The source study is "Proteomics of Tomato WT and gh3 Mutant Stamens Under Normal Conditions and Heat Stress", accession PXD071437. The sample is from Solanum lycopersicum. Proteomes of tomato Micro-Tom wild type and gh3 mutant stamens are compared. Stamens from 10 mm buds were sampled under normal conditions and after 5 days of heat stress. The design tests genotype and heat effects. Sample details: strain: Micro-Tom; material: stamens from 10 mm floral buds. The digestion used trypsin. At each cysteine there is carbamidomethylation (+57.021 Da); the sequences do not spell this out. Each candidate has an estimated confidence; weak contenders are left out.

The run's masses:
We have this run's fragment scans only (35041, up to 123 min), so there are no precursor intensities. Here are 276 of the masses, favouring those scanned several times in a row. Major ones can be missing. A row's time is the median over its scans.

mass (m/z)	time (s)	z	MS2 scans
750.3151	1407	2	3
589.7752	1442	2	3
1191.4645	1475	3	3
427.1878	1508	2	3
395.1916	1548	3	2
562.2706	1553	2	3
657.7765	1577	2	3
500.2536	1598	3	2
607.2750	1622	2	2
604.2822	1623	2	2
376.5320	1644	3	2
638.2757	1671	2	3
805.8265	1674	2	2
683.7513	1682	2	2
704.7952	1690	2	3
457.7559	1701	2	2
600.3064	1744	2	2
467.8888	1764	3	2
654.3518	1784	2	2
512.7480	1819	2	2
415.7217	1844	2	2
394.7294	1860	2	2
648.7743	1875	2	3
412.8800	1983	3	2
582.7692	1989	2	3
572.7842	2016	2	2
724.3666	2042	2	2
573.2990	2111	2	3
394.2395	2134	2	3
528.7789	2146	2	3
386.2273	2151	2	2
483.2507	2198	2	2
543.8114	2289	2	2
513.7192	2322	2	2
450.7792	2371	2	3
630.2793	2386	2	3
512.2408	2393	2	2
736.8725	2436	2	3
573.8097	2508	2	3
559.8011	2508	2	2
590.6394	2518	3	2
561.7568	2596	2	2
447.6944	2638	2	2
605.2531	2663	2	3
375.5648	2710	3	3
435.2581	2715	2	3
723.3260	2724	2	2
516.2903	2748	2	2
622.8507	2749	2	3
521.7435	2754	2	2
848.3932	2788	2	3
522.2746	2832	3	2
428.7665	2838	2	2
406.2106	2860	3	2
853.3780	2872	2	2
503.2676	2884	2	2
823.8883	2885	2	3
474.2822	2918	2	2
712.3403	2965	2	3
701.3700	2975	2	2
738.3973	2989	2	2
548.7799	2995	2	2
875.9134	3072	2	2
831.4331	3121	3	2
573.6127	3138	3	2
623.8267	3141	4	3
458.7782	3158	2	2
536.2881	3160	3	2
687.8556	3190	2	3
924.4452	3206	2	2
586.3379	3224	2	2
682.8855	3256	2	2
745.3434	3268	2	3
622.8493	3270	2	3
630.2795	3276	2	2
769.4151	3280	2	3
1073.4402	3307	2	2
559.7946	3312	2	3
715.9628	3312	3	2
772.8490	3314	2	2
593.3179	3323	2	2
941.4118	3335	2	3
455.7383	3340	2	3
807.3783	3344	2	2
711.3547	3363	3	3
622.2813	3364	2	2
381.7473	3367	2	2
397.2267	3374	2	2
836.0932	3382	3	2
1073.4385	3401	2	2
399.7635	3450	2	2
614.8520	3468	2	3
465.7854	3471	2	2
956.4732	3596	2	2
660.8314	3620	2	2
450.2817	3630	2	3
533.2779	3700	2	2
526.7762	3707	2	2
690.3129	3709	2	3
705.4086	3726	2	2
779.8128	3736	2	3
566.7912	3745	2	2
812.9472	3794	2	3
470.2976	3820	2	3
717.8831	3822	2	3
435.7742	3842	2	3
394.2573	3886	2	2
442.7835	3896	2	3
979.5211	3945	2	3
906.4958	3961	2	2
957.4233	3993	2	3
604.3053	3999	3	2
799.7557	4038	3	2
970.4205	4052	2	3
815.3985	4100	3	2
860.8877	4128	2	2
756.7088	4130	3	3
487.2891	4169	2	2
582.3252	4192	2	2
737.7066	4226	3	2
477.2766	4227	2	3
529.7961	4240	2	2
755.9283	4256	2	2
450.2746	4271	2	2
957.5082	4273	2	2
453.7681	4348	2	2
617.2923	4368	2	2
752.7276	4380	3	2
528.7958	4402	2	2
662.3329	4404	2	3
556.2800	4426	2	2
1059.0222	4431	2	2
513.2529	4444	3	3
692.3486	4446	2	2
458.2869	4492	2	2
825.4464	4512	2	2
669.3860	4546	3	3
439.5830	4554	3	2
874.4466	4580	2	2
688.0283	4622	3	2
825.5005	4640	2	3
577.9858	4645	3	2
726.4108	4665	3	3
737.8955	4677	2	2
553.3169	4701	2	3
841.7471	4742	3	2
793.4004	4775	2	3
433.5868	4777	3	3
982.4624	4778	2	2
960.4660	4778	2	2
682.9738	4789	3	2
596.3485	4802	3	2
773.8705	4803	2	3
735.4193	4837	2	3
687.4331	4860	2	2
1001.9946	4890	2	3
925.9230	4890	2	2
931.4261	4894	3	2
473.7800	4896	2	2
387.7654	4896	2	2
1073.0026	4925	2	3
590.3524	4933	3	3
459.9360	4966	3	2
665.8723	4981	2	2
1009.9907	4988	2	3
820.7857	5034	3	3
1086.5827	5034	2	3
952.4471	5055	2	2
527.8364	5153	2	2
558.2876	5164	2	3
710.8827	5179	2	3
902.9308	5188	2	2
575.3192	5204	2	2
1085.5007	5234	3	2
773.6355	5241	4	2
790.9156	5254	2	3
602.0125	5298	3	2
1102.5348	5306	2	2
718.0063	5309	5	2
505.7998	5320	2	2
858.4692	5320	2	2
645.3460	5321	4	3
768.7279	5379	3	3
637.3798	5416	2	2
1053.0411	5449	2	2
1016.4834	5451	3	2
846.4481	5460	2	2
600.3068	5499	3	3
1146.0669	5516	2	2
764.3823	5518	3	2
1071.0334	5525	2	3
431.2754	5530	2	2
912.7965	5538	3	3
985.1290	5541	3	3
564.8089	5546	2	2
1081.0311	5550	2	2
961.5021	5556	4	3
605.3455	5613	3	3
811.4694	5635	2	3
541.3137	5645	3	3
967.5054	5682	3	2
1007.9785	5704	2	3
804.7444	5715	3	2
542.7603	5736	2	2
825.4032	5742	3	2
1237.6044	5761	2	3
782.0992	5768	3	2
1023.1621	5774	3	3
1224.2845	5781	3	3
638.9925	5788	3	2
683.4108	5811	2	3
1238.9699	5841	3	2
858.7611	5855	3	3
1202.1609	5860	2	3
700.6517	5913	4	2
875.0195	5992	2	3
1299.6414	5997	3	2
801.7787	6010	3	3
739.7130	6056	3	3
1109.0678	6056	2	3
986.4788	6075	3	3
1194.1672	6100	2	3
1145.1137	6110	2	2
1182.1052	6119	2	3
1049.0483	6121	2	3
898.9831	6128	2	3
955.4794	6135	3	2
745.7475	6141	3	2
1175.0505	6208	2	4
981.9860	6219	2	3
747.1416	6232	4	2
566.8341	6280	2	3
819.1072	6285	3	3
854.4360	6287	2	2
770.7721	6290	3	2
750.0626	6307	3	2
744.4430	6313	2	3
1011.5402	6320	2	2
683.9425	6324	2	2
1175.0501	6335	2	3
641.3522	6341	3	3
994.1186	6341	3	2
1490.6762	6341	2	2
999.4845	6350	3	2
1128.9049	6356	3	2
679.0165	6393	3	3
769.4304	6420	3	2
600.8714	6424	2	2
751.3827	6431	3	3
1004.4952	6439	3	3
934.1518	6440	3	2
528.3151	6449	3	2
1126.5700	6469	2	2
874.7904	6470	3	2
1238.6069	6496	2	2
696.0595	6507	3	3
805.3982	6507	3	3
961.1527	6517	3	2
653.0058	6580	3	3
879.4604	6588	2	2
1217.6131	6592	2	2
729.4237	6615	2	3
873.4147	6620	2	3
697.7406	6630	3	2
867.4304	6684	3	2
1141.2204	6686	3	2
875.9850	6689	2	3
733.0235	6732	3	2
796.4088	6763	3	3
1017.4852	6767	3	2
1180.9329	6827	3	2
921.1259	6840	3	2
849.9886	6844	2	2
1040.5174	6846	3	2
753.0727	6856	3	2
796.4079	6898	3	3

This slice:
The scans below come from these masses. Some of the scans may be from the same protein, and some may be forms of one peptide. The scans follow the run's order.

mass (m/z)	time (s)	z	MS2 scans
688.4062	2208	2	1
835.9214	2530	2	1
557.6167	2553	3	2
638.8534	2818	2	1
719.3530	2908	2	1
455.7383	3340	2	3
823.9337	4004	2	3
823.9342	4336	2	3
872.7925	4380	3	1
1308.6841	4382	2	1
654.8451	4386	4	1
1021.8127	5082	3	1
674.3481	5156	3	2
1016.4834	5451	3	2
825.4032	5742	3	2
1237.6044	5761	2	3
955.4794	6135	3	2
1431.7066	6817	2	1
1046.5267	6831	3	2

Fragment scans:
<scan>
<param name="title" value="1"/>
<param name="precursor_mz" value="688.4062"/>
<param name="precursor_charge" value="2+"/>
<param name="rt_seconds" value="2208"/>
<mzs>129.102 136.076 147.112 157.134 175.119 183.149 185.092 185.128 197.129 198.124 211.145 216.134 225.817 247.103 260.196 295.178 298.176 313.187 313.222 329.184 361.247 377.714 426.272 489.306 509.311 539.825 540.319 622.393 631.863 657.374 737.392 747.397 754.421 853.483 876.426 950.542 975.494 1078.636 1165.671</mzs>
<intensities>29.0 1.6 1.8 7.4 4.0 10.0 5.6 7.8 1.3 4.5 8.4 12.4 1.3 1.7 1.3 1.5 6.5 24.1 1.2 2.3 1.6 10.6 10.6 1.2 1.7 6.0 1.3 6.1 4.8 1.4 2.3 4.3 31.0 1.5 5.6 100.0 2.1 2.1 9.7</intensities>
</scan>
Peptide: VGGVIGRKGEYIK - 0.65; or something else - 0.35
Source protein: K Homology domain-containing protein (LOC101245397, A0A3Q7I4B1), if the peptide is right
What each peak is:
ion	m/z
y1	147.11
y2	260.20
y8	950.54
b4	313.19
b5	426.27
b4-H2O	295.18
a2	129.10
immonium Y	136.08
Further peaks fit a co-eluting peptide: LAAASKDESSQVEEEQTLK (3+, m/z 688.34): b2 185.13, y3 361.25, y4 489.31, y7 876.43, y8 975.49

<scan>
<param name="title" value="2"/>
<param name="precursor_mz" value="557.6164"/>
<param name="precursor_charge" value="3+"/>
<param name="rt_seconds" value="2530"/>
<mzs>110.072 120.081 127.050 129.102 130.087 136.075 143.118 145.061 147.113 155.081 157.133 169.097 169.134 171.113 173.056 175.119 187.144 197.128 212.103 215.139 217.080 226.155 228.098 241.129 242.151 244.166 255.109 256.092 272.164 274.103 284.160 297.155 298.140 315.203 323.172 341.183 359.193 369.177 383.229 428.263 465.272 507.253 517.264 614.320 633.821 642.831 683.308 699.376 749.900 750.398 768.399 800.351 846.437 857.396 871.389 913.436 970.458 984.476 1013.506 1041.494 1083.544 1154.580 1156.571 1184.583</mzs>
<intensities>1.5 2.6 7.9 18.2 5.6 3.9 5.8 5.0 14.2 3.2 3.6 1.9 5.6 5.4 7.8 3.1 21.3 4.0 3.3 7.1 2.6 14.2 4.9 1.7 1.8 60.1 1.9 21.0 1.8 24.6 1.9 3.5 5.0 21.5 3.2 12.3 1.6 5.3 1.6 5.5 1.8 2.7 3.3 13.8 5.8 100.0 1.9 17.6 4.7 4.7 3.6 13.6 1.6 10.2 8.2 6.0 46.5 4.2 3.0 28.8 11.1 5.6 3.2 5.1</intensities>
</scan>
Peptide: GDTLGLTRPNESDAPK - 0.99
Source protein: Leucine aminopeptidase A1, chloroplastic (LAPA1, Q10712) (or a close relative)
What each peak is:
ion	m/z
y1	147.11
y2	244.17
y3	315.20
y5	517.26
y8	857.40
y9	1013.51
y9(2+)	507.25
y11(2+)	614.32
y12(2+)	642.83
y13(2+)	699.38
y14(2+)	749.90
b2	173.06
b3	274.10
b11	1154.58
y1-H2O	129.10
y1-NH3	130.09
y2-H2O	226.16
y12-H2O(2+)	633.82
b3-H2O	256.09
b4-H2O	369.18
a2	145.06
LG-CO internal	143.12
AP internal	169.10
LG internal	171.11
TL-CO internal	187.14
TL-H2O internal	197.13
PN internal	212.10
TL internal	215.14
DT internal	217.08
GLTR internal	428.26
y14(2+) M+1	750.40

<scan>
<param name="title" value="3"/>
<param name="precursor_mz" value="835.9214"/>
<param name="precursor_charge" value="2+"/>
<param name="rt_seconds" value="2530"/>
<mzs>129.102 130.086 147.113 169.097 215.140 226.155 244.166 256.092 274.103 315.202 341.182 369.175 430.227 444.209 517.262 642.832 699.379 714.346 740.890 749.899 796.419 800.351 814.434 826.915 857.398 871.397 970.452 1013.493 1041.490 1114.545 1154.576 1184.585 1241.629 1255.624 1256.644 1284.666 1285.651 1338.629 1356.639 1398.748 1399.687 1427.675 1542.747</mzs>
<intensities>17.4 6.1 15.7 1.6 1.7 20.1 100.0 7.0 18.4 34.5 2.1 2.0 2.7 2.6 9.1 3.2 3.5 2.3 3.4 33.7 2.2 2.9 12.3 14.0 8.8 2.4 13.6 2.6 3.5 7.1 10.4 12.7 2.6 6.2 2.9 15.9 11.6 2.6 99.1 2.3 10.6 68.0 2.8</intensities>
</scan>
Same neutral mass as scan 2, in a different charge state and at about the same time. Shared peaks include that scan's y2, y3, y5, y8, y9, y12(2+), y13(2+) and y14(2+).
Peptide: GDTLGLTRPNESDAPK - 0.99
Source protein: Leucine aminopeptidase A1, chloroplastic (LAPA1, Q10712) (or a close relative)
What each peak is:
ion	m/z
y1	147.11
y2	244.17
y3	315.20
y4	430.23
y5	517.26
y8	857.40
y9	1013.49
y10	1114.55
y12	1284.67
y12(2+)	642.83
y13(2+)	699.38
y14(2+)	749.90
b3	274.10
b5	444.21
b8	814.43
b11	1154.58
b12	1241.63
b13	1356.64
b14	1427.68
b14(2+)	714.35
y1-H2O	129.10
y1-NH3	130.09
y2-H2O	226.16
y14-H2O(2+)	740.89
b3-H2O	256.09
b4-H2O	369.18
b8-H2O	796.42
b13-H2O	1338.63
a14	1399.69
p-H2O(2+)	826.92
AP internal	169.10
TL internal	215.14

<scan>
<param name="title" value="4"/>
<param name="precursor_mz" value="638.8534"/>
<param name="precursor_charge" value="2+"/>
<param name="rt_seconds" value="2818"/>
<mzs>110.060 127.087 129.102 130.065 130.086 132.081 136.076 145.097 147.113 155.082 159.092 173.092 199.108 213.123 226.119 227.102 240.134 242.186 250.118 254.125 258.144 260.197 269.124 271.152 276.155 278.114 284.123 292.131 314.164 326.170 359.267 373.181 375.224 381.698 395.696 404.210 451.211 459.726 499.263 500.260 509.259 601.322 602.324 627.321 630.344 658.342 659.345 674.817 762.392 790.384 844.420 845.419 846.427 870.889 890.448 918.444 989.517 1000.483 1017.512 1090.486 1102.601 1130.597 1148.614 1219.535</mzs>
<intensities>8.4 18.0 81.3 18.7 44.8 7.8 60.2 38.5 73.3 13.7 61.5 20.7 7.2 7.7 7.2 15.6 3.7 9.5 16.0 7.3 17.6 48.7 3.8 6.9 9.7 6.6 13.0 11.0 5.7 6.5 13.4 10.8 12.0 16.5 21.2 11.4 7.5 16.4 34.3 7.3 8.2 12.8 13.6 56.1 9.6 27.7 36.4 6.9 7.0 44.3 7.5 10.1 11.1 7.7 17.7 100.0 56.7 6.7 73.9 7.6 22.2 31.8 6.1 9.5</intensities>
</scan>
Peptide: NRLDQYQVLK - 0.99
Source protein: 60S ribosomal protein L23A (LOC101247574, A0A3Q7INK3)
What each peak is:
ion	m/z
y1	147.11
y2	260.20
y3	359.27
b2	271.15
b4	499.26
b5	627.32
b5(2+)	314.16
b6	790.38
b6(2+)	395.70
b7	918.44
b7(2+)	459.73
b8	1017.51
b8(2+)	509.26
b9	1130.60
y1-H2O	129.10
y1-NH3	130.09
y2-H2O	242.19
b2-NH3	254.13
b7-NH3(2+)	451.21
b8-NH3	1000.48
b8-H2O(2+)	500.26
a6	762.39
a7	890.45
a8	989.52
a9	1102.60
p-NH3(2+)	630.34
QY internal	292.13
immonium Y	136.08
Further peaks fit a co-eluting peptide: ATNYDKEDEWGPEVEK (3+, m/z 637.29): b2 173.09, y2 276.16, y3 375.22, y5 601.32, y6 658.34, y7 844.42

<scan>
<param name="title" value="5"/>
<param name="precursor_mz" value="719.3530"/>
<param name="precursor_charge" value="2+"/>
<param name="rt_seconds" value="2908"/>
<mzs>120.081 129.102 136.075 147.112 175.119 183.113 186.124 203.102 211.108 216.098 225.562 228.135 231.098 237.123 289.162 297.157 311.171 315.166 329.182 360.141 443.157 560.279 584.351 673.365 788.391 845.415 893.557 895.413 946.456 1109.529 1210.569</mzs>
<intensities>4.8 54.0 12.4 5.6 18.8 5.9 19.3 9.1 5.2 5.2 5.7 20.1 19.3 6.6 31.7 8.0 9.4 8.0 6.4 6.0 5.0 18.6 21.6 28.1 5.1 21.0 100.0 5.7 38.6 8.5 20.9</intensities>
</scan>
Peptide: INTYTGDIGVDNR - 0.99
Source protein: Exostosin GT47 domain-containing protein (LOC101260298, A0A3Q7F1K0)
What each peak is:
ion	m/z
y1	175.12
y2	289.16
y5	560.28
y6	673.37
y7	788.39
y8	845.42
y9	946.46
y10	1109.53
y11	1210.57
b2	228.14
b3	329.18
b2-NH3	211.11
b3-H2O	311.17
NT internal	216.10
immonium Y	136.08

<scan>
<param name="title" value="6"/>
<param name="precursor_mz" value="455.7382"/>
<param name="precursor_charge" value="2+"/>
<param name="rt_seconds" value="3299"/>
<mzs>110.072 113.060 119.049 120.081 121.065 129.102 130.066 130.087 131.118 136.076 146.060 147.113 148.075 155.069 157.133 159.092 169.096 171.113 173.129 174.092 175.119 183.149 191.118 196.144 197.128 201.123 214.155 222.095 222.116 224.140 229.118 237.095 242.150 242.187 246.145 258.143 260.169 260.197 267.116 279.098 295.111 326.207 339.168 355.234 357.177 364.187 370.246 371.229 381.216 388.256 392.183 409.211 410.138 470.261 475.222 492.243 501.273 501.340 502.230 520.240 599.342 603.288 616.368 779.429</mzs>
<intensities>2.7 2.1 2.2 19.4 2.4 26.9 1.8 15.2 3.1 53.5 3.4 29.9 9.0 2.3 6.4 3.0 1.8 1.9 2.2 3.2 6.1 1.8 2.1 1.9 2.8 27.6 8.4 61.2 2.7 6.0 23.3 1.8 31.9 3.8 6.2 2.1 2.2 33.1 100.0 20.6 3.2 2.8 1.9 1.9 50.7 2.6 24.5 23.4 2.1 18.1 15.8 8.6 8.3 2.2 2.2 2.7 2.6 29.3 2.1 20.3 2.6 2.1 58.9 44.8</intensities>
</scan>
Peptide: MYDIQIK - 0.99
Source protein: 60S ribosomal protein L23A (LOC101247574, A0A3Q7INK3)
What each peak is:
ion	m/z
y1	147.11
y2	260.20
y3	388.26
y4	501.34
y5	616.37
y6	779.43
b2	295.11
b3	410.14
y1-H2O	129.10
y1-NH3	130.09
y2-H2O	242.19
y3-H2O	370.25
y3-NH3	371.23
y5-NH3	599.34
y6-H2O(2+)	381.22
a2	267.12
DI-CO internal	201.12
IQ-CO internal	214.16
DI internal	229.12
IQ internal	242.15
YD internal	279.10
IQI internal	355.23
DIQ internal	357.18
YDI internal	392.18
DIQI internal	470.26
YDIQ internal	520.24
immonium Y	136.08

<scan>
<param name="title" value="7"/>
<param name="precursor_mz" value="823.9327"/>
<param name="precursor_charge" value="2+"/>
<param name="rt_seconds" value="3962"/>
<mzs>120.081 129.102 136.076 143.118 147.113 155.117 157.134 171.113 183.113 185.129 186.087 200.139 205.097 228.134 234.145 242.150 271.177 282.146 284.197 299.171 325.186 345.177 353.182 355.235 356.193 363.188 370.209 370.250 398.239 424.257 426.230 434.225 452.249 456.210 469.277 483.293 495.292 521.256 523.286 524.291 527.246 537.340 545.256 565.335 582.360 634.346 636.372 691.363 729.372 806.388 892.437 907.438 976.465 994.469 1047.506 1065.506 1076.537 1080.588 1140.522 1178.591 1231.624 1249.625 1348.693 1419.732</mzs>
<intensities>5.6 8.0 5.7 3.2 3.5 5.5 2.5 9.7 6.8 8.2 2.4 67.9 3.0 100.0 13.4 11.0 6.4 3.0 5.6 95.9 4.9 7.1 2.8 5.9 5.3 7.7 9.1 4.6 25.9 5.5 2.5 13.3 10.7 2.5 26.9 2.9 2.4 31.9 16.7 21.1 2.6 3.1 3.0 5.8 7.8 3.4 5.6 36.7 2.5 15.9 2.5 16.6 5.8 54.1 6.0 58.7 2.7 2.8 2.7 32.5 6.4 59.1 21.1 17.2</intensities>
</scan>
Peptide: NIAVALASTDGLSAESK - 0.99
Source protein: Leucine aminopeptidase A1, chloroplastic (LAPA1, Q10712) (or a close relative)
What each peak is:
ion	m/z
y1	147.11
y2	234.15
y3	363.19
y4	434.23
y5	521.26
y6	634.35
y7	691.36
y8	806.39
y9	907.44
y10	994.47
y11	1065.51
y12	1178.59
y13	1249.63
y14	1348.69
y15	1419.73
b2	228.13
b3	299.17
b4	398.24
b5	469.28
b6	582.36
y1-H2O	129.10
y3-H2O	345.18
y10-H2O	976.47
y13-H2O	1231.62
b3-NH3	282.15
b5-NH3	452.25
b6-NH3	565.34
b7-NH3	636.37
a2	200.14
a3	271.18
AV-CO internal	143.12
IA-CO internal	157.13
AV internal	171.11
IA internal	185.13
AVA internal	242.15
IAV internal	284.20
IAVA internal	355.24

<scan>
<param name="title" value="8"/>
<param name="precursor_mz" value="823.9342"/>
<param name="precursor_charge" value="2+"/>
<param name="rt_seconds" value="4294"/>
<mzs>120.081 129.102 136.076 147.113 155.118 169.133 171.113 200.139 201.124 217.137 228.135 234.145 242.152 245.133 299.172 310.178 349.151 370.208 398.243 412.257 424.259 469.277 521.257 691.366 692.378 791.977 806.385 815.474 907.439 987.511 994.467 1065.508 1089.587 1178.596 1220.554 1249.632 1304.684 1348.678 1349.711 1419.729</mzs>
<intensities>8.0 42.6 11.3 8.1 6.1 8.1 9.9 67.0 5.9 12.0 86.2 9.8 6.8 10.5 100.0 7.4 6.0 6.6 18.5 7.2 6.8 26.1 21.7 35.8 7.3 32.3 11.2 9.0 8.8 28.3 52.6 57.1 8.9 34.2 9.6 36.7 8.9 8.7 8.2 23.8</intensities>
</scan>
The same precursor as scan 7, but 6 min later. Recurring here: that scan's y7, y8, y9, y10, y11, y12, y13 and y15.
Peptide: NIAVALASTDGLSAESK - 0.99
Source protein: Leucine aminopeptidase A1, chloroplastic (LAPA1, Q10712) (or a close relative)
What each peak is:
ion	m/z
y1	147.11
y2	234.15
y5	521.26
y7	691.37
y8	806.39
y9	907.44
y10	994.47
y11	1065.51
y12	1178.60
y13	1249.63
y15	1419.73
b2	228.14
b3	299.17
b4	398.24
b5	469.28
y1-H2O	129.10
a2	200.14
AV internal	171.11
LS internal	201.12
AVA internal	242.15

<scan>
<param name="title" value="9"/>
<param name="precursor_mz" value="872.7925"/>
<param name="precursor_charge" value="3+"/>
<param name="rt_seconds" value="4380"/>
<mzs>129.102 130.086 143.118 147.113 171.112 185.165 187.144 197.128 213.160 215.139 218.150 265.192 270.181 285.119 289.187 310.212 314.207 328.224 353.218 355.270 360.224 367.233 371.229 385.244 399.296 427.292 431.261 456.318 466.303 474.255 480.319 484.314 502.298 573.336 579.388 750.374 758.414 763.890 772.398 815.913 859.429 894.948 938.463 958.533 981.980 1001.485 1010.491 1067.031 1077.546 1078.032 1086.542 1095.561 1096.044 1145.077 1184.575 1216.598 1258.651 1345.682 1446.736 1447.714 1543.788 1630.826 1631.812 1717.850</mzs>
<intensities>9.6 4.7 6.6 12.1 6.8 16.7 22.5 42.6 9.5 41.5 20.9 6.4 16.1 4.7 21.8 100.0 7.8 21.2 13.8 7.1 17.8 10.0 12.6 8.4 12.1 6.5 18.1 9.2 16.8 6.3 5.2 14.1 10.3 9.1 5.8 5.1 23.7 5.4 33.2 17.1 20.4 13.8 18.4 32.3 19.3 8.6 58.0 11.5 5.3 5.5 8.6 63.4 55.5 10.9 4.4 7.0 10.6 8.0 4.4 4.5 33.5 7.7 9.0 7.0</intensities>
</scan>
Peptide: ITLVGLGSSASSPTSYHSLGQAAAAAAK - 0.99
Source protein: Leucine aminopeptidase A1, chloroplastic (LAPA1, Q10712)
What each peak is:
ion	m/z
y1	147.11
y2	218.15
y3	289.19
y4	360.22
y5	431.26
y6	502.30
y7	573.34
y9	758.41
y11	958.53
y13	1258.65
y14	1345.68
y15	1446.74
y16	1543.79
y16(2+)	772.40
y17	1630.83
y17(2+)	815.91
y18	1717.85
y18(2+)	859.43
y19(2+)	894.95
y20(2+)	938.46
y21(2+)	981.98
y22(2+)	1010.49
y23(2+)	1067.03
y25(2+)	1145.08
b2	215.14
b3	328.22
b4	427.29
b5	484.31
y1-H2O	129.10
y1-NH3	130.09
y16-NH3(2+)	763.89
y22-H2O(2+)	1001.49
y24-H2O(2+)	1086.54
b2-H2O	197.13
b3-H2O	310.21
b5-H2O	466.30
b6-H2O	579.39
a2	187.14
a4	399.30
a5	456.32
GL-CO internal	143.12
GL internal	171.11
LV-CO internal	185.17
LV internal	213.16
LVG internal	270.18
TLV internal	314.21
TLVG internal	371.23

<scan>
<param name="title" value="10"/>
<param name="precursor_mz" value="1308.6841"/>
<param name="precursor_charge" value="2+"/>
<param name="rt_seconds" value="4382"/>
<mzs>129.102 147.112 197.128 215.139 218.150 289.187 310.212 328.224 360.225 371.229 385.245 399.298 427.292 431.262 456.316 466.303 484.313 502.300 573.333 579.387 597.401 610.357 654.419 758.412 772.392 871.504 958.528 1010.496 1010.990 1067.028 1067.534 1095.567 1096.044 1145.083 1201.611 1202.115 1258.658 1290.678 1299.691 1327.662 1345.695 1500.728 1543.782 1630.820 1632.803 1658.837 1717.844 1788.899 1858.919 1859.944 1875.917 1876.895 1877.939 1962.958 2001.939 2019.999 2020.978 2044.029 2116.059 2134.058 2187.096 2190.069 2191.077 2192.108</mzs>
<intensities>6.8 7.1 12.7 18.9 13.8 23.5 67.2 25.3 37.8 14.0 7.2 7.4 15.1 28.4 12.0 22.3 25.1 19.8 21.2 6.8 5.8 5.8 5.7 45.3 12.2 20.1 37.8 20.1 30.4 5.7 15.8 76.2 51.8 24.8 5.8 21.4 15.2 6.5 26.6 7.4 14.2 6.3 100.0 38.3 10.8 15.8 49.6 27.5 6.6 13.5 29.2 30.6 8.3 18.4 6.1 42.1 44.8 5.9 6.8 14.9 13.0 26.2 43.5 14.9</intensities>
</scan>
The same neutral mass as scan 9, at another charge and at about the same time. Recurring here: scan 9's y14, y16, y16(2+), y17, y18, y22(2+), y23(2+) and y25(2+).
Peptide: ITLVGLGSSASSPTSYHSLGQAAAAAAK - 0.99
Source protein: Leucine aminopeptidase A1, chloroplastic (LAPA1, Q10712)
What each peak is:
ion	m/z
y1	147.11
y2	218.15
y3	289.19
y4	360.23
y5	431.26
y6	502.30
y7	573.33
y9	758.41
y10	871.50
y11	958.53
y13	1258.66
y14	1345.70
y16	1543.78
y16(2+)	772.39
y17	1630.82
y18	1717.84
y19	1788.90
y20	1875.92
y21	1962.96
y22	2020.00
y22(2+)	1010.50
y23(2+)	1067.03
y24	2190.07
y25(2+)	1145.08
y26(2+)	1201.61
b2	215.14
b3	328.22
b4	427.29
b5	484.31
b6	597.40
b7	654.42
b17	1658.84
b19	1858.92
b21	2044.03
y1-H2O	129.10
y14-H2O	1327.66
y22-H2O	2001.94
y23-NH3	2116.06
b2-H2O	197.13
b3-H2O	310.21
b5-H2O	466.30
b6-H2O	579.39
a4	399.30
a5	456.32
p-H2O(2+)	1299.69
TLVG internal	371.23
y22(2+) M+1	1010.99
y24 M+1	2191.08

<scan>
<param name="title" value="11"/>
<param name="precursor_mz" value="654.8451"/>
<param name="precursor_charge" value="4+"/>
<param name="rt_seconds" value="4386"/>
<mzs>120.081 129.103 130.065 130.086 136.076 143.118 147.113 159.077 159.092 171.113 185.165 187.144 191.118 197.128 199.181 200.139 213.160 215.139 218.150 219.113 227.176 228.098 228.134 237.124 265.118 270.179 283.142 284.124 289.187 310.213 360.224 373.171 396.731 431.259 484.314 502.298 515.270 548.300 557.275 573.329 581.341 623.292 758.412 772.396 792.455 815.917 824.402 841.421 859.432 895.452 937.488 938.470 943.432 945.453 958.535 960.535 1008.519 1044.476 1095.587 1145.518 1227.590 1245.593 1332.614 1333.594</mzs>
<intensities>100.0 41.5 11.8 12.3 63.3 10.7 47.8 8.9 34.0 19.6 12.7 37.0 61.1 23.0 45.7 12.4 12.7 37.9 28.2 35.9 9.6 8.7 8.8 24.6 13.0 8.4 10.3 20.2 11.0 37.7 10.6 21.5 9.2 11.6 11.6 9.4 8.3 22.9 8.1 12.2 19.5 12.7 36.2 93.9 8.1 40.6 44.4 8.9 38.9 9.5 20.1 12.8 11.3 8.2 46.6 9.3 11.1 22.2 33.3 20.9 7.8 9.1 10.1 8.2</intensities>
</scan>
Same neutral mass as scan 10, at another charge and at about the same time. Shared peaks include scan 10's y3, y4, y5, y6, y7, y9, y11 and y16(2+).
Peptide: ITLVGLGSSASSPTSYHSLGQAAAAAAK - 0.99
Source protein: Leucine aminopeptidase A1, chloroplastic (LAPA1, Q10712)
What each peak is:
ion	m/z
y1	147.11
y2	218.15
y3	289.19
y4	360.22
y5	431.26
y6	502.30
y7	573.33
y9	758.41
y11	958.54
y12	1095.59
y12(2+)	548.30
y16(2+)	772.40
y16(3+)	515.27
y17(2+)	815.92
y18(2+)	859.43
y20(2+)	938.47
b2	215.14
b5	484.31
y1-H2O	129.10
y1-NH3	130.09
y2-H2O	200.14
b2-H2O	197.13
b3-H2O	310.21
a2	187.14
GL-CO internal	143.12
SA internal	159.08
GL internal	171.11
LV-CO internal	185.17
LV internal	213.16
GLG internal	228.13
SSPT internal	373.17
immonium Y	136.08

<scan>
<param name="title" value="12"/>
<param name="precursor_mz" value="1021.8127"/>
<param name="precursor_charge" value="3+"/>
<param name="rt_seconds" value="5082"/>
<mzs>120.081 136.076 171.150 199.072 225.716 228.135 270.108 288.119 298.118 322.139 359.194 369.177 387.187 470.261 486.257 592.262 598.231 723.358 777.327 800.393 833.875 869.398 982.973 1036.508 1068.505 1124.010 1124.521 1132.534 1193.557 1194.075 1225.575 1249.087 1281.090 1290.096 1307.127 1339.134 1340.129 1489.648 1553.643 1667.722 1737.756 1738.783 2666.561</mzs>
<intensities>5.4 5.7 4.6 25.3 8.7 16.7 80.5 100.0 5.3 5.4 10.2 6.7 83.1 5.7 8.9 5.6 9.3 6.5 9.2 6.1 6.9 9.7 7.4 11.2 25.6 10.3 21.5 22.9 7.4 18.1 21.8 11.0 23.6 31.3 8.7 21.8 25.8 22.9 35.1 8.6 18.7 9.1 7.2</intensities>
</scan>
Peptide: DTAVVQWQGDLLAIGATENDM[Oxidation]ARDENSK - 0.90
Source protein: Leucine aminopeptidase A1, chloroplastic (LAPA1, Q10712) (or a close relative)
What each peak is:
ion	m/z
y5	592.26
y14	1553.64
y14(2+)	777.33
y15(2+)	833.88
y16	1737.76
y16(2+)	869.40
y20(2+)	1068.51
y21(2+)	1132.53
y22(2+)	1225.58
y24(2+)	1339.13
b3	288.12
b4	387.19
b5	486.26
b7	800.39
y14-CH4SO	1489.65
y20-CH4SO(2+)	1036.51
y21-NH3(2+)	1124.01
y23-NH3(2+)	1281.09
y24-CH4SO(2+)	1307.13
b2-H2O	199.07
b3-H2O	270.11
b4-H2O	369.18
a4	359.19
VQ internal	228.14
y21-NH3(2+) M+1	1124.52

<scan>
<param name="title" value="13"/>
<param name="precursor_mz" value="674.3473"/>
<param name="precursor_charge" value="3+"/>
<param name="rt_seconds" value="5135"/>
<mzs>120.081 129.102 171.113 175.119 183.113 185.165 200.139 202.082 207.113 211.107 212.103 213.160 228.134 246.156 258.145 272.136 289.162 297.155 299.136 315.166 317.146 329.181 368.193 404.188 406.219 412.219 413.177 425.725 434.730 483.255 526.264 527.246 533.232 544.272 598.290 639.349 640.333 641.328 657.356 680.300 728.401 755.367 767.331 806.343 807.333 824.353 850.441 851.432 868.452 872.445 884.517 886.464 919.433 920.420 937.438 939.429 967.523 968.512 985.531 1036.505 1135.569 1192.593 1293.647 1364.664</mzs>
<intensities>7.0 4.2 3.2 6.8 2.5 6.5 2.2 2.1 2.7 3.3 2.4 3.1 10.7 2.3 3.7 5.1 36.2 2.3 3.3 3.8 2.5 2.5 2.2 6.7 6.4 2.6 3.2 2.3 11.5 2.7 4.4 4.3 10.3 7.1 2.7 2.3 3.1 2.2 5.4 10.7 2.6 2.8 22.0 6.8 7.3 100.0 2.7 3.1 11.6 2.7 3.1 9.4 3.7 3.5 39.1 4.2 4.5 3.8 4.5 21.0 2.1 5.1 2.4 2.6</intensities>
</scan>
Peptide: INSASAIATGVVLGSFEDNR - 0.99
Source protein: Leucine aminopeptidase A1, chloroplastic (LAPA1, Q10712) (or a close relative)
What each peak is:
ion	m/z
y1	175.12
y2	289.16
y3	404.19
y4	533.23
y5	680.30
y6	767.33
y7	824.35
y8	937.44
y9	1036.51
y10	1135.57
y11	1192.59
y12	1293.65
b2	228.13
b3	315.17
b6	544.27
b7	657.36
b8	728.40
b10	886.46
b11	985.53
y2-NH3	272.14
y7-H2O	806.34
y7-NH3	807.33
y8-H2O	919.43
b2-NH3	211.11
b3-H2O	297.16
b4-H2O	368.19
b6-H2O	526.26
b6-NH3	527.25
b7-H2O	639.35
b7-NH3	640.33
b10-H2O	868.45
b11-H2O	967.52
b11-NH3	968.51
a2	200.14
LG internal	171.11
VL-CO internal	185.17
NS internal	202.08
VL internal	213.16
TGV internal	258.15
SASA internal	317.15
ATGV internal	329.18
immonium F	120.08

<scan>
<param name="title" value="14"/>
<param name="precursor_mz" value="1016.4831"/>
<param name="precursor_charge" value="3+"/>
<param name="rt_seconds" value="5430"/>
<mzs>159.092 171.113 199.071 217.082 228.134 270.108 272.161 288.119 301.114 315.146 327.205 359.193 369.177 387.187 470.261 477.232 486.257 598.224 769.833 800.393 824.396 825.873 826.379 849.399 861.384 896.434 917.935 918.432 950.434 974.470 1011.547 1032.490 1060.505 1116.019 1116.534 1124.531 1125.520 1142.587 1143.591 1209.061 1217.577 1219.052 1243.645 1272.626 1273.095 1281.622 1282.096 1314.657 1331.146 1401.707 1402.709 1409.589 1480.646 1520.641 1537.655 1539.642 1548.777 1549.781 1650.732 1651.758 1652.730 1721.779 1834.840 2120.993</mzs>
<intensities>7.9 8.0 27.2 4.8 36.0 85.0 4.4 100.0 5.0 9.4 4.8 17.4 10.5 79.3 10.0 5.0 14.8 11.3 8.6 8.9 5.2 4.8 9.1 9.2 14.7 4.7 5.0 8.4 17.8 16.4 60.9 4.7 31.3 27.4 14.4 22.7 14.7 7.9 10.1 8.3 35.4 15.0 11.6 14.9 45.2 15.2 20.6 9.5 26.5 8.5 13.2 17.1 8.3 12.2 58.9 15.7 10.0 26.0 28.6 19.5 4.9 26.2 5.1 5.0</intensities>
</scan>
Compared with scan 12, the neutral mass is about 15.99 Da lighter. Recurring here: that scan's b3, b4, b5 and b7. Moved by the same mass, divided by the ion's charge: that scan's y14 to 1537.66, y15(2+) to 825.87, y16 to 1721.78, y16(2+) to 861.38, y20(2+) to 1060.51.
Peptide: DTAVVQWQGDLLAIGATENDMARDENSK - 0.99
Source protein: Leucine aminopeptidase A1, chloroplastic (LAPA1, Q10712) (or a close relative)
What each peak is:
ion	m/z
y4	477.23
y8	950.43
y12	1409.59
y13	1480.65
y14	1537.66
y15	1650.73
y15(2+)	825.87
y16	1721.78
y16(2+)	861.38
y17	1834.84
y17(2+)	917.94
y18(2+)	974.47
y20(2+)	1060.51
y21(2+)	1124.53
y22(2+)	1217.58
y24(2+)	1331.15
b2	217.08
b3	288.12
b4	387.19
b5	486.26
b7	800.39
y14-NH3	1520.64
y21-NH3(2+)	1116.02
y22-NH3(2+)	1209.06
y23-NH3(2+)	1273.10
b2-H2O	199.07
b3-H2O	270.11
b4-H2O	369.18
b15-H2O	1549.78
a4	359.19
AV internal	171.11
TAV internal	272.16
QGD internal	301.11
QW internal	315.15
immonium W	159.09
y15(2+) M+1	826.38
y17(2+) M+1	918.43
Further peaks fit a co-eluting peptide: VQVGVFSATMPPEALDITR (2+, m/z 1016.03): b2 228.13, b3 327.21, y9 1011.55, y10 1142.59, y13 1401.71, y14 1548.78

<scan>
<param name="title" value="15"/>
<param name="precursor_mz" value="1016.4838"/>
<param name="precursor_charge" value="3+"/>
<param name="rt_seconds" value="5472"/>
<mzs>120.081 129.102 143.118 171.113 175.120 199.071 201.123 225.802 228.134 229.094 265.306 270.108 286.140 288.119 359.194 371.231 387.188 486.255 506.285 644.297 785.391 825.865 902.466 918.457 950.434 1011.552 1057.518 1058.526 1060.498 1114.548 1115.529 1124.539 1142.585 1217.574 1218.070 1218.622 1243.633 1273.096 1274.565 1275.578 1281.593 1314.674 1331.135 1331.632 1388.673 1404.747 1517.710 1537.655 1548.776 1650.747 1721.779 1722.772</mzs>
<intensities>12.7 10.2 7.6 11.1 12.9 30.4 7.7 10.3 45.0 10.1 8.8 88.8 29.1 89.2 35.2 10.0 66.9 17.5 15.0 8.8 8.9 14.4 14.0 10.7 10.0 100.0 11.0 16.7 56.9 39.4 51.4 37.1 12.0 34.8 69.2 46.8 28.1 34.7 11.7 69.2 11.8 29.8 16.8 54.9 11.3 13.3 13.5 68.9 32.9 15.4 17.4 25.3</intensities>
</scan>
The same precursor as scan 14. Shared peaks include that scan's y14, y15, y15(2+), y16, y20(2+), y21(2+), y22(2+) and y24(2+).
Peptide: DTAVVQWQGDLLAIGATENDMARDENSK - 0.90
Source protein: Leucine aminopeptidase A1, chloroplastic (LAPA1, Q10712) (or a close relative)
What each peak is:
ion	m/z
y8	950.43
y14	1537.66
y15	1650.75
y15(2+)	825.87
y16	1721.78
y20(2+)	1060.50
y21(2+)	1124.54
y22(2+)	1217.57
y23(2+)	1281.59
y24(2+)	1331.14
b3	288.12
b4	387.19
b5	486.26
y1-H2O	129.10
y21-H2O(2+)	1115.53
y23-NH3(2+)	1273.10
b2-H2O	199.07
b3-H2O	270.11
a4	359.19
AV-CO internal	143.12
AV internal	171.11
VQ internal	228.13
GDL internal	286.14
TAVV internal	371.23
y22(2+) M+1	1218.07
y16 M+1	1722.77

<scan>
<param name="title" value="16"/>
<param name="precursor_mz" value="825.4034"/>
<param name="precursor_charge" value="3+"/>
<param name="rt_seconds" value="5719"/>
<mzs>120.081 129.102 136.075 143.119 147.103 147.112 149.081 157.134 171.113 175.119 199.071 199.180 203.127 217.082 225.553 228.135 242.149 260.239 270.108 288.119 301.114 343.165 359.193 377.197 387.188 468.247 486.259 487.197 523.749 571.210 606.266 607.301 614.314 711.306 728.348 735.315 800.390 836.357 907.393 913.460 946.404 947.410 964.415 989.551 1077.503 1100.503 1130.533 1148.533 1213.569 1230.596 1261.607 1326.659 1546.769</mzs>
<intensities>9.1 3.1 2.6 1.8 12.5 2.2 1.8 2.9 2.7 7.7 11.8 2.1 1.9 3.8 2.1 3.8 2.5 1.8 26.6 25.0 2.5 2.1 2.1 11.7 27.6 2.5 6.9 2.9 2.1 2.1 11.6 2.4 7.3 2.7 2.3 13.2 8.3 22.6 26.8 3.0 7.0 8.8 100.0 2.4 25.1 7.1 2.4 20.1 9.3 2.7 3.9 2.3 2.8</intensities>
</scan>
Relative to scan 14, this peptide measures about 573.24 Da lighter. Recurring here: scan 14's b2, b3, b4, b5 and b7. Moved by the same mass: that scan's y8 to 377.20 (y3 here), y12 to 836.36 (y7 here), y13 to 907.39 (y8 here), y14 to 964.42 (y9 here), y15 to 1077.50 (y10 here).
Peptide: DTAVVQWQGDLLAIGATENDMAR - 0.99
Source protein: Leucine aminopeptidase A1, chloroplastic (LAPA1, Q10712) (or a close relative)
What each peak is:
ion	m/z
y1	175.12
y3	377.20
y5	606.27
y6	735.32
y7	836.36
y8	907.39
y9	964.42
y10	1077.50
y11	1148.53
b2	217.08
b3	288.12
b4	387.19
b5	486.26
b6	614.31
b7	800.39
b10	1100.50
b12	1326.66
y9-H2O	946.40
y11-H2O	1130.53
b2-H2O	199.07
b3-H2O	270.11
b5-H2O	468.25
a4	359.19
AV-CO internal	143.12
AV internal	171.11
VQ internal	228.14
AIG internal	242.15
QGD internal	301.11
WQGD internal	487.20

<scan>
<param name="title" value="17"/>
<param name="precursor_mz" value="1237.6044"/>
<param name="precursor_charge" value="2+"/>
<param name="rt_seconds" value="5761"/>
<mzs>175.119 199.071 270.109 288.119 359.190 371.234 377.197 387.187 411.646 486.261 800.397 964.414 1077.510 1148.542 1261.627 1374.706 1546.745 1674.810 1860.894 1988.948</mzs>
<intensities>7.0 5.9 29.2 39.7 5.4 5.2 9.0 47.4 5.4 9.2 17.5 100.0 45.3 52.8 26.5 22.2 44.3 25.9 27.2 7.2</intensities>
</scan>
The same neutral mass as scan 16, at another charge. Recurring here: scan 16's b4, b5, b7, y1, y3, y9, y10 and y11.
Peptide: DTAVVQWQGDLLAIGATENDMAR - 0.99
Source protein: Leucine aminopeptidase A1, chloroplastic (LAPA1, Q10712) (or a close relative)
What each peak is:
ion	m/z
y1	175.12
y3	377.20
y9	964.41
y10	1077.51
y11	1148.54
y12	1261.63
y13	1374.71
y15	1546.75
y16	1674.81
y17	1860.89
y18	1988.95
b3	288.12
b4	387.19
b5	486.26
b7	800.40
b2-H2O	199.07
b3-H2O	270.11
a4	359.19

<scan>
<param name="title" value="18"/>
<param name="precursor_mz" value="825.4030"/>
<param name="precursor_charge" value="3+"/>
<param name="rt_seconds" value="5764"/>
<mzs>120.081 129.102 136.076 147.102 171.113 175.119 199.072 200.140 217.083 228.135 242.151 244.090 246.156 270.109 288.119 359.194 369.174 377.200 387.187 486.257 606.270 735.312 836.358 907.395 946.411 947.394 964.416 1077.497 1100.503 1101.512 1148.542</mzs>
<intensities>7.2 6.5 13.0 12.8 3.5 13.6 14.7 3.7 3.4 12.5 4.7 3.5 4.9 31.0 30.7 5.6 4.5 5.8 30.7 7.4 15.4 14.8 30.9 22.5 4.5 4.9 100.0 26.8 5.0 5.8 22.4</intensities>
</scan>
The same precursor as scan 16. Shared peaks include scan 16's y3, y5, y6, y7, y8, y9, y10 and y11.
Peptide: DTAVVQWQGDLLAIGATENDMAR - 0.99
Source protein: Leucine aminopeptidase A1, chloroplastic (LAPA1, Q10712) (or a close relative)
What each peak is:
ion	m/z
y1	175.12
y2	246.16
y3	377.20
y5	606.27
y6	735.31
y7	836.36
y8	907.40
y9	964.42
y10	1077.50
y11	1148.54
b2	217.08
b3	288.12
b4	387.19
b5	486.26
b10	1100.50
y9-H2O	946.41
y9-NH3	947.39
b2-H2O	199.07
b3-H2O	270.11
b4-H2O	369.17
a4	359.19
AV internal	171.11
VQ-CO internal	200.14
VQ internal	228.14
AIG internal	242.15
b10 M+1	1101.51

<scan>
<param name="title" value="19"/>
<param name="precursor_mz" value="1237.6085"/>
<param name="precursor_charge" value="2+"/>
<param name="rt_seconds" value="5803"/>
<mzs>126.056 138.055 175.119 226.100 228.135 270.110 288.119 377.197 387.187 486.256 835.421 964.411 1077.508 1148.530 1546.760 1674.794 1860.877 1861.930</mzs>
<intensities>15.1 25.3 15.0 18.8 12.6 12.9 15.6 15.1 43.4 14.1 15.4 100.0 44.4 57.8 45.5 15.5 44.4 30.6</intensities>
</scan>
The same precursor as scan 17. The peaks in common include scan 17's y1, y3, y9, y10, y11, y15, y16 and y17.
Peptide: DTAVVQWQGDLLAIGATENDMAR - 0.99
Source protein: Leucine aminopeptidase A1, chloroplastic (LAPA1, Q10712) (or a close relative)
What each peak is:
ion	m/z
y1	175.12
y3	377.20
y9	964.41
y10	1077.51
y11	1148.53
y15	1546.76
y16	1674.79
y17	1860.88
b3	288.12
b4	387.19
b5	486.26
b3-H2O	270.11
VQ internal	228.14

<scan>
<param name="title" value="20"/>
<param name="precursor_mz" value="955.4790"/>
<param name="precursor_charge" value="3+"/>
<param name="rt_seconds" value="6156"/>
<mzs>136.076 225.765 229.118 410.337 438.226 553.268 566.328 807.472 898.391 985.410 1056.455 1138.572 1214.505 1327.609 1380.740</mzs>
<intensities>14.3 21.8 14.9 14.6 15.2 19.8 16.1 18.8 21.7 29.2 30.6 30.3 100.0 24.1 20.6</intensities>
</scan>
Peptide: NPLLQQLDSELNGLLSAASSEEDFSGK at M+2 - 0.80; or NPLLQQLDSELN[Deamidated]GLLSAASSEEDFSGK at M+1 - 0.10
A deamidated peptide is hard to tell from a heavier isotope of the unmodified one.
Source protein: Leucine aminopeptidase A1, chloroplastic (LAPA1, Q10712) (or a close relative)
What each peak is for the first candidate:
ion	m/z
y4	438.23
y5	553.27
y8	898.39
y9	985.41
y10	1056.46
y12	1214.51
y13	1327.61
b5	566.33
b7	807.47
b10	1138.57
LD internal	229.12

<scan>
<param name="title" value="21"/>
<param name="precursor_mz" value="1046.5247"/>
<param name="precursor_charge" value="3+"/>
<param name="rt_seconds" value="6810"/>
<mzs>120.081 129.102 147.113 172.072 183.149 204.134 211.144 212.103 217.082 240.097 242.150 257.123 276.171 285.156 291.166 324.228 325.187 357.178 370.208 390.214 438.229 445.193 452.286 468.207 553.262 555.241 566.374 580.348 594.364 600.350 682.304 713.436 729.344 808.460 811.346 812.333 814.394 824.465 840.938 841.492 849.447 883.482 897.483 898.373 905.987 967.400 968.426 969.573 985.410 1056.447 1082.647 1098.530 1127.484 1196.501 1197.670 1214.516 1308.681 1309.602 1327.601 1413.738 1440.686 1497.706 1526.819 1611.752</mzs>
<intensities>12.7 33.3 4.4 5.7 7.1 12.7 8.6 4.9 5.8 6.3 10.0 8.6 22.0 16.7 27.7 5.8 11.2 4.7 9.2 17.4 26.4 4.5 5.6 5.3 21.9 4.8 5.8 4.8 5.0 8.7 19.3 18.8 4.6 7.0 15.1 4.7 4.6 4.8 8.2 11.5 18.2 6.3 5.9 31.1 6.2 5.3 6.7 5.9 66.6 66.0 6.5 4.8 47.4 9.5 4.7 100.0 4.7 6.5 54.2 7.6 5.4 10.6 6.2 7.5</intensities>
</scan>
Peptide: FKNPLLQQLDSELNGLLSAASSEEDFSGK - 0.99
Source protein: Leucine aminopeptidase A1, chloroplastic (LAPA1, Q10712) (or a close relative)
What each peak is:
ion	m/z
y1	147.11
y2	204.13
y3	291.17
y5	553.26
y6	682.30
y7	811.35
y8	898.37
y9	985.41
y10	1056.45
y11	1127.48
y12	1214.52
y13	1327.60
y14	1440.69
y15	1497.71
y16	1611.75
b2	276.17
b3	390.21
b5	600.35
b6	713.44
b7	841.49
b10	1197.67
b12	1413.74
b13	1526.82
b15(2+)	849.45
b16(2+)	905.99
y1-H2O	129.10
y9-H2O	967.40
y11-H2O(2+)	555.24
y12-H2O	1196.50
y13-H2O	1309.60
b7-NH3	824.47
b15-NH3(2+)	840.94
b16-NH3(2+)	897.48
NG internal	172.07
PL-CO internal	183.15
PL internal	211.14
NP internal	212.10
SE internal	217.08
LQ internal	242.15
QQ internal	257.12
LNG internal	285.16
PLL internal	324.23
NPL internal	325.19
QLD internal	357.18
LQQ internal	370.21
LDSE internal	445.19
PLLQ internal	452.29
PLLQQ internal	580.35
immonium F	120.08

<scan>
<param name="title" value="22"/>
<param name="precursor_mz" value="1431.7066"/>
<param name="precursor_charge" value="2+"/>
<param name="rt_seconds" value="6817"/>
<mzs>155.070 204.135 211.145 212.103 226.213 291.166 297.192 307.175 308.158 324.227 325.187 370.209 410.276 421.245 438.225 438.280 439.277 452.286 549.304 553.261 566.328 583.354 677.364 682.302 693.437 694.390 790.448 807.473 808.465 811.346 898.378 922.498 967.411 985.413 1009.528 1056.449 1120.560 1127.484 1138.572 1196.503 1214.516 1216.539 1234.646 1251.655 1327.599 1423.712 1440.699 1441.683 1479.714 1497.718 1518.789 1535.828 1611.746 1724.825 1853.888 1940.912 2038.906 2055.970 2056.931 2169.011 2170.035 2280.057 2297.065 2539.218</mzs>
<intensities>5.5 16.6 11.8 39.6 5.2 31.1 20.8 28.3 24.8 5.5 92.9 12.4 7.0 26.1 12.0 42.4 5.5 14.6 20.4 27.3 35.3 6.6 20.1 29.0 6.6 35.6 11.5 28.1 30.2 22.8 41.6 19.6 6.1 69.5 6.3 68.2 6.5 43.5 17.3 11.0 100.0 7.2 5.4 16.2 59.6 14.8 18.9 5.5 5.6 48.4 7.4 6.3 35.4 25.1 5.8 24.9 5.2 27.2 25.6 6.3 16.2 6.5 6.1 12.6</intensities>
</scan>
Compared with scan 21, this peptide measures about 275.15 Da lighter. Shared peaks include scan 21's y9, y10, y11, y12, y13, y14, y15 and y16. Moved by the same mass: that scan's b7 to 566.33 (b5 here), b10 to 922.50 (b8 here), b12 to 1138.57 (b10 here), b13 to 1251.66 (b11 here).
Peptide: NPLLQQLDSELNGLLSAASSEEDFSGK - 0.99
Source protein: Leucine aminopeptidase A1, chloroplastic (LAPA1, Q10712) (or a close relative)
What each peak is:
ion	m/z
y2	204.14
y3	291.17
y5	553.26
y6	682.30
y7	811.35
y8	898.38
y9	985.41
y10	1056.45
y11	1127.48
y12	1214.52
y13	1327.60
y14	1440.70
y15	1497.72
y16	1611.75
y17	1724.83
y18	1853.89
y19	1940.91
y21	2169.01
y22	2297.07
b2	212.10
b3	325.19
b5	566.33
b6	694.39
b7	807.47
b8	922.50
b9	1009.53
b10	1138.57
b11	1251.66
y9-H2O	967.41
y12-H2O	1196.50
y20-NH3	2038.91
y22-NH3	2280.06
b3-H2O	307.18
b3-NH3	308.16
b4-NH3	421.25
b5-NH3	549.30
b6-NH3	677.36
b7-NH3	790.45
b10-H2O	1120.56
b11-NH3	1234.65
b14-NH3	1518.79
a3	297.19
PL internal	211.15
PLL internal	324.23
LQQ internal	370.21
PLLQ internal	452.29

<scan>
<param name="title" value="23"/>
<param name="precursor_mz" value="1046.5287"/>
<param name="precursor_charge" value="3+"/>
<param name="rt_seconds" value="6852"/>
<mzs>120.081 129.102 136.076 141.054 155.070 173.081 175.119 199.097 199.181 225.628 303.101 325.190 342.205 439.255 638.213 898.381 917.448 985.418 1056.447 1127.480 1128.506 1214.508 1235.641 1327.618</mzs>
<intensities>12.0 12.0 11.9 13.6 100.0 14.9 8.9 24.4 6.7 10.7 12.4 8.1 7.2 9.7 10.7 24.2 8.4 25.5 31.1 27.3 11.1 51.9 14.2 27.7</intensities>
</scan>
Same precursor as scan 21. The peaks in common include that scan's y8, y9, y10, y11, y12 and y13.
Peptide: FKNPLLQQLDSELNGLLSAASSEEDFSGK - 0.60; or something else - 0.40
Source protein: Leucine aminopeptidase A1, chloroplastic (LAPA1, Q10712) (or a close relative), if the peptide is right
What each peak is:
ion	m/z
y8	898.38
y9	985.42
y10	1056.45
y11	1127.48
y12	1214.51
y13	1327.62
y1-H2O	129.10
NPL internal	325.19
immonium F	120.08

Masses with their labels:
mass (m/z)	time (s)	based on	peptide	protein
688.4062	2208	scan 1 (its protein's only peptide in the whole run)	VGGVIGRKGEYIK (uncertain)	K Homology domain-containing protein (A0A3Q7I4B1), if the peptide is right (rests on one peptide)
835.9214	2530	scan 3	GDTLGLTRPNESDAPK	LAPA1 (or a close relative)
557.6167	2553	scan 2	GDTLGLTRPNESDAPK	LAPA1 (or a close relative)
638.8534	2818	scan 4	NRLDQYQVLK	60S ribosomal protein L23A (A0A3Q7INK3)
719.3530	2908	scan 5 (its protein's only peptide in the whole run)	INTYTGDIGVDNR	Exostosin GT47 domain-containing protein (A0A3Q7F1K0) (rests on one peptide)
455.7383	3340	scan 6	MYDIQIK	60S ribosomal protein L23A (A0A3Q7INK3)
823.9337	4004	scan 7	NIAVALASTDGLSAESK	LAPA1 (or a close relative)
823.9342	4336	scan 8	NIAVALASTDGLSAESK	LAPA1 (or a close relative)
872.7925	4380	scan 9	ITLVGLGSSASSPTSYHSLGQAAAAAAK	LAPA1
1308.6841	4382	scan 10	ITLVGLGSSASSPTSYHSLGQAAAAAAK	LAPA1
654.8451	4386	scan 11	ITLVGLGSSASSPTSYHSLGQAAAAAAK	LAPA1
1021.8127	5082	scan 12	DTAVVQWQGDLLAIGATENDM[Oxidation]ARDENSK	LAPA1 (or a close relative)
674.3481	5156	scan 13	INSASAIATGVVLGSFEDNR	LAPA1 (or a close relative)
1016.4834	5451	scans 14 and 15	DTAVVQWQGDLLAIGATENDMARDENSK	LAPA1 (or a close relative)
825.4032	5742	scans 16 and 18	DTAVVQWQGDLLAIGATENDMAR	LAPA1 (or a close relative)
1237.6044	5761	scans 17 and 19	DTAVVQWQGDLLAIGATENDMAR	LAPA1 (or a close relative)
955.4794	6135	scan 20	NPLLQQLDSELNGLLSAASSEEDFSGK at M+2 (uncertain)	LAPA1 (or a close relative)
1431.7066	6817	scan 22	NPLLQQLDSELNGLLSAASSEEDFSGK	LAPA1 (or a close relative)
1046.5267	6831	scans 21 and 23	FKNPLLQQLDSELNGLLSAASSEEDFSGK	LAPA1 (or a close relative)

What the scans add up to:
- Scans 2, 3, 7, 8, 9, 10, 11, 12, 13, 14, 15, 16, 17, 18, 19, 20, 21 and 22: 8 peptides of Leucine aminopeptidase A1, chloroplastic (LAPA1, Q10712). These scans cover residues 56-71, 78-134, 148-175 and 181-217 of its 571 residues. 7 of the peptides could also come from a close relative. Scan 23 may belong here too.
- Scans 4 and 6: 2 peptides of 60S ribosomal protein L23A (LOC101247574, A0A3Q7INK3). These scans cover residues 67-76 and 114-120 of its 154 residues.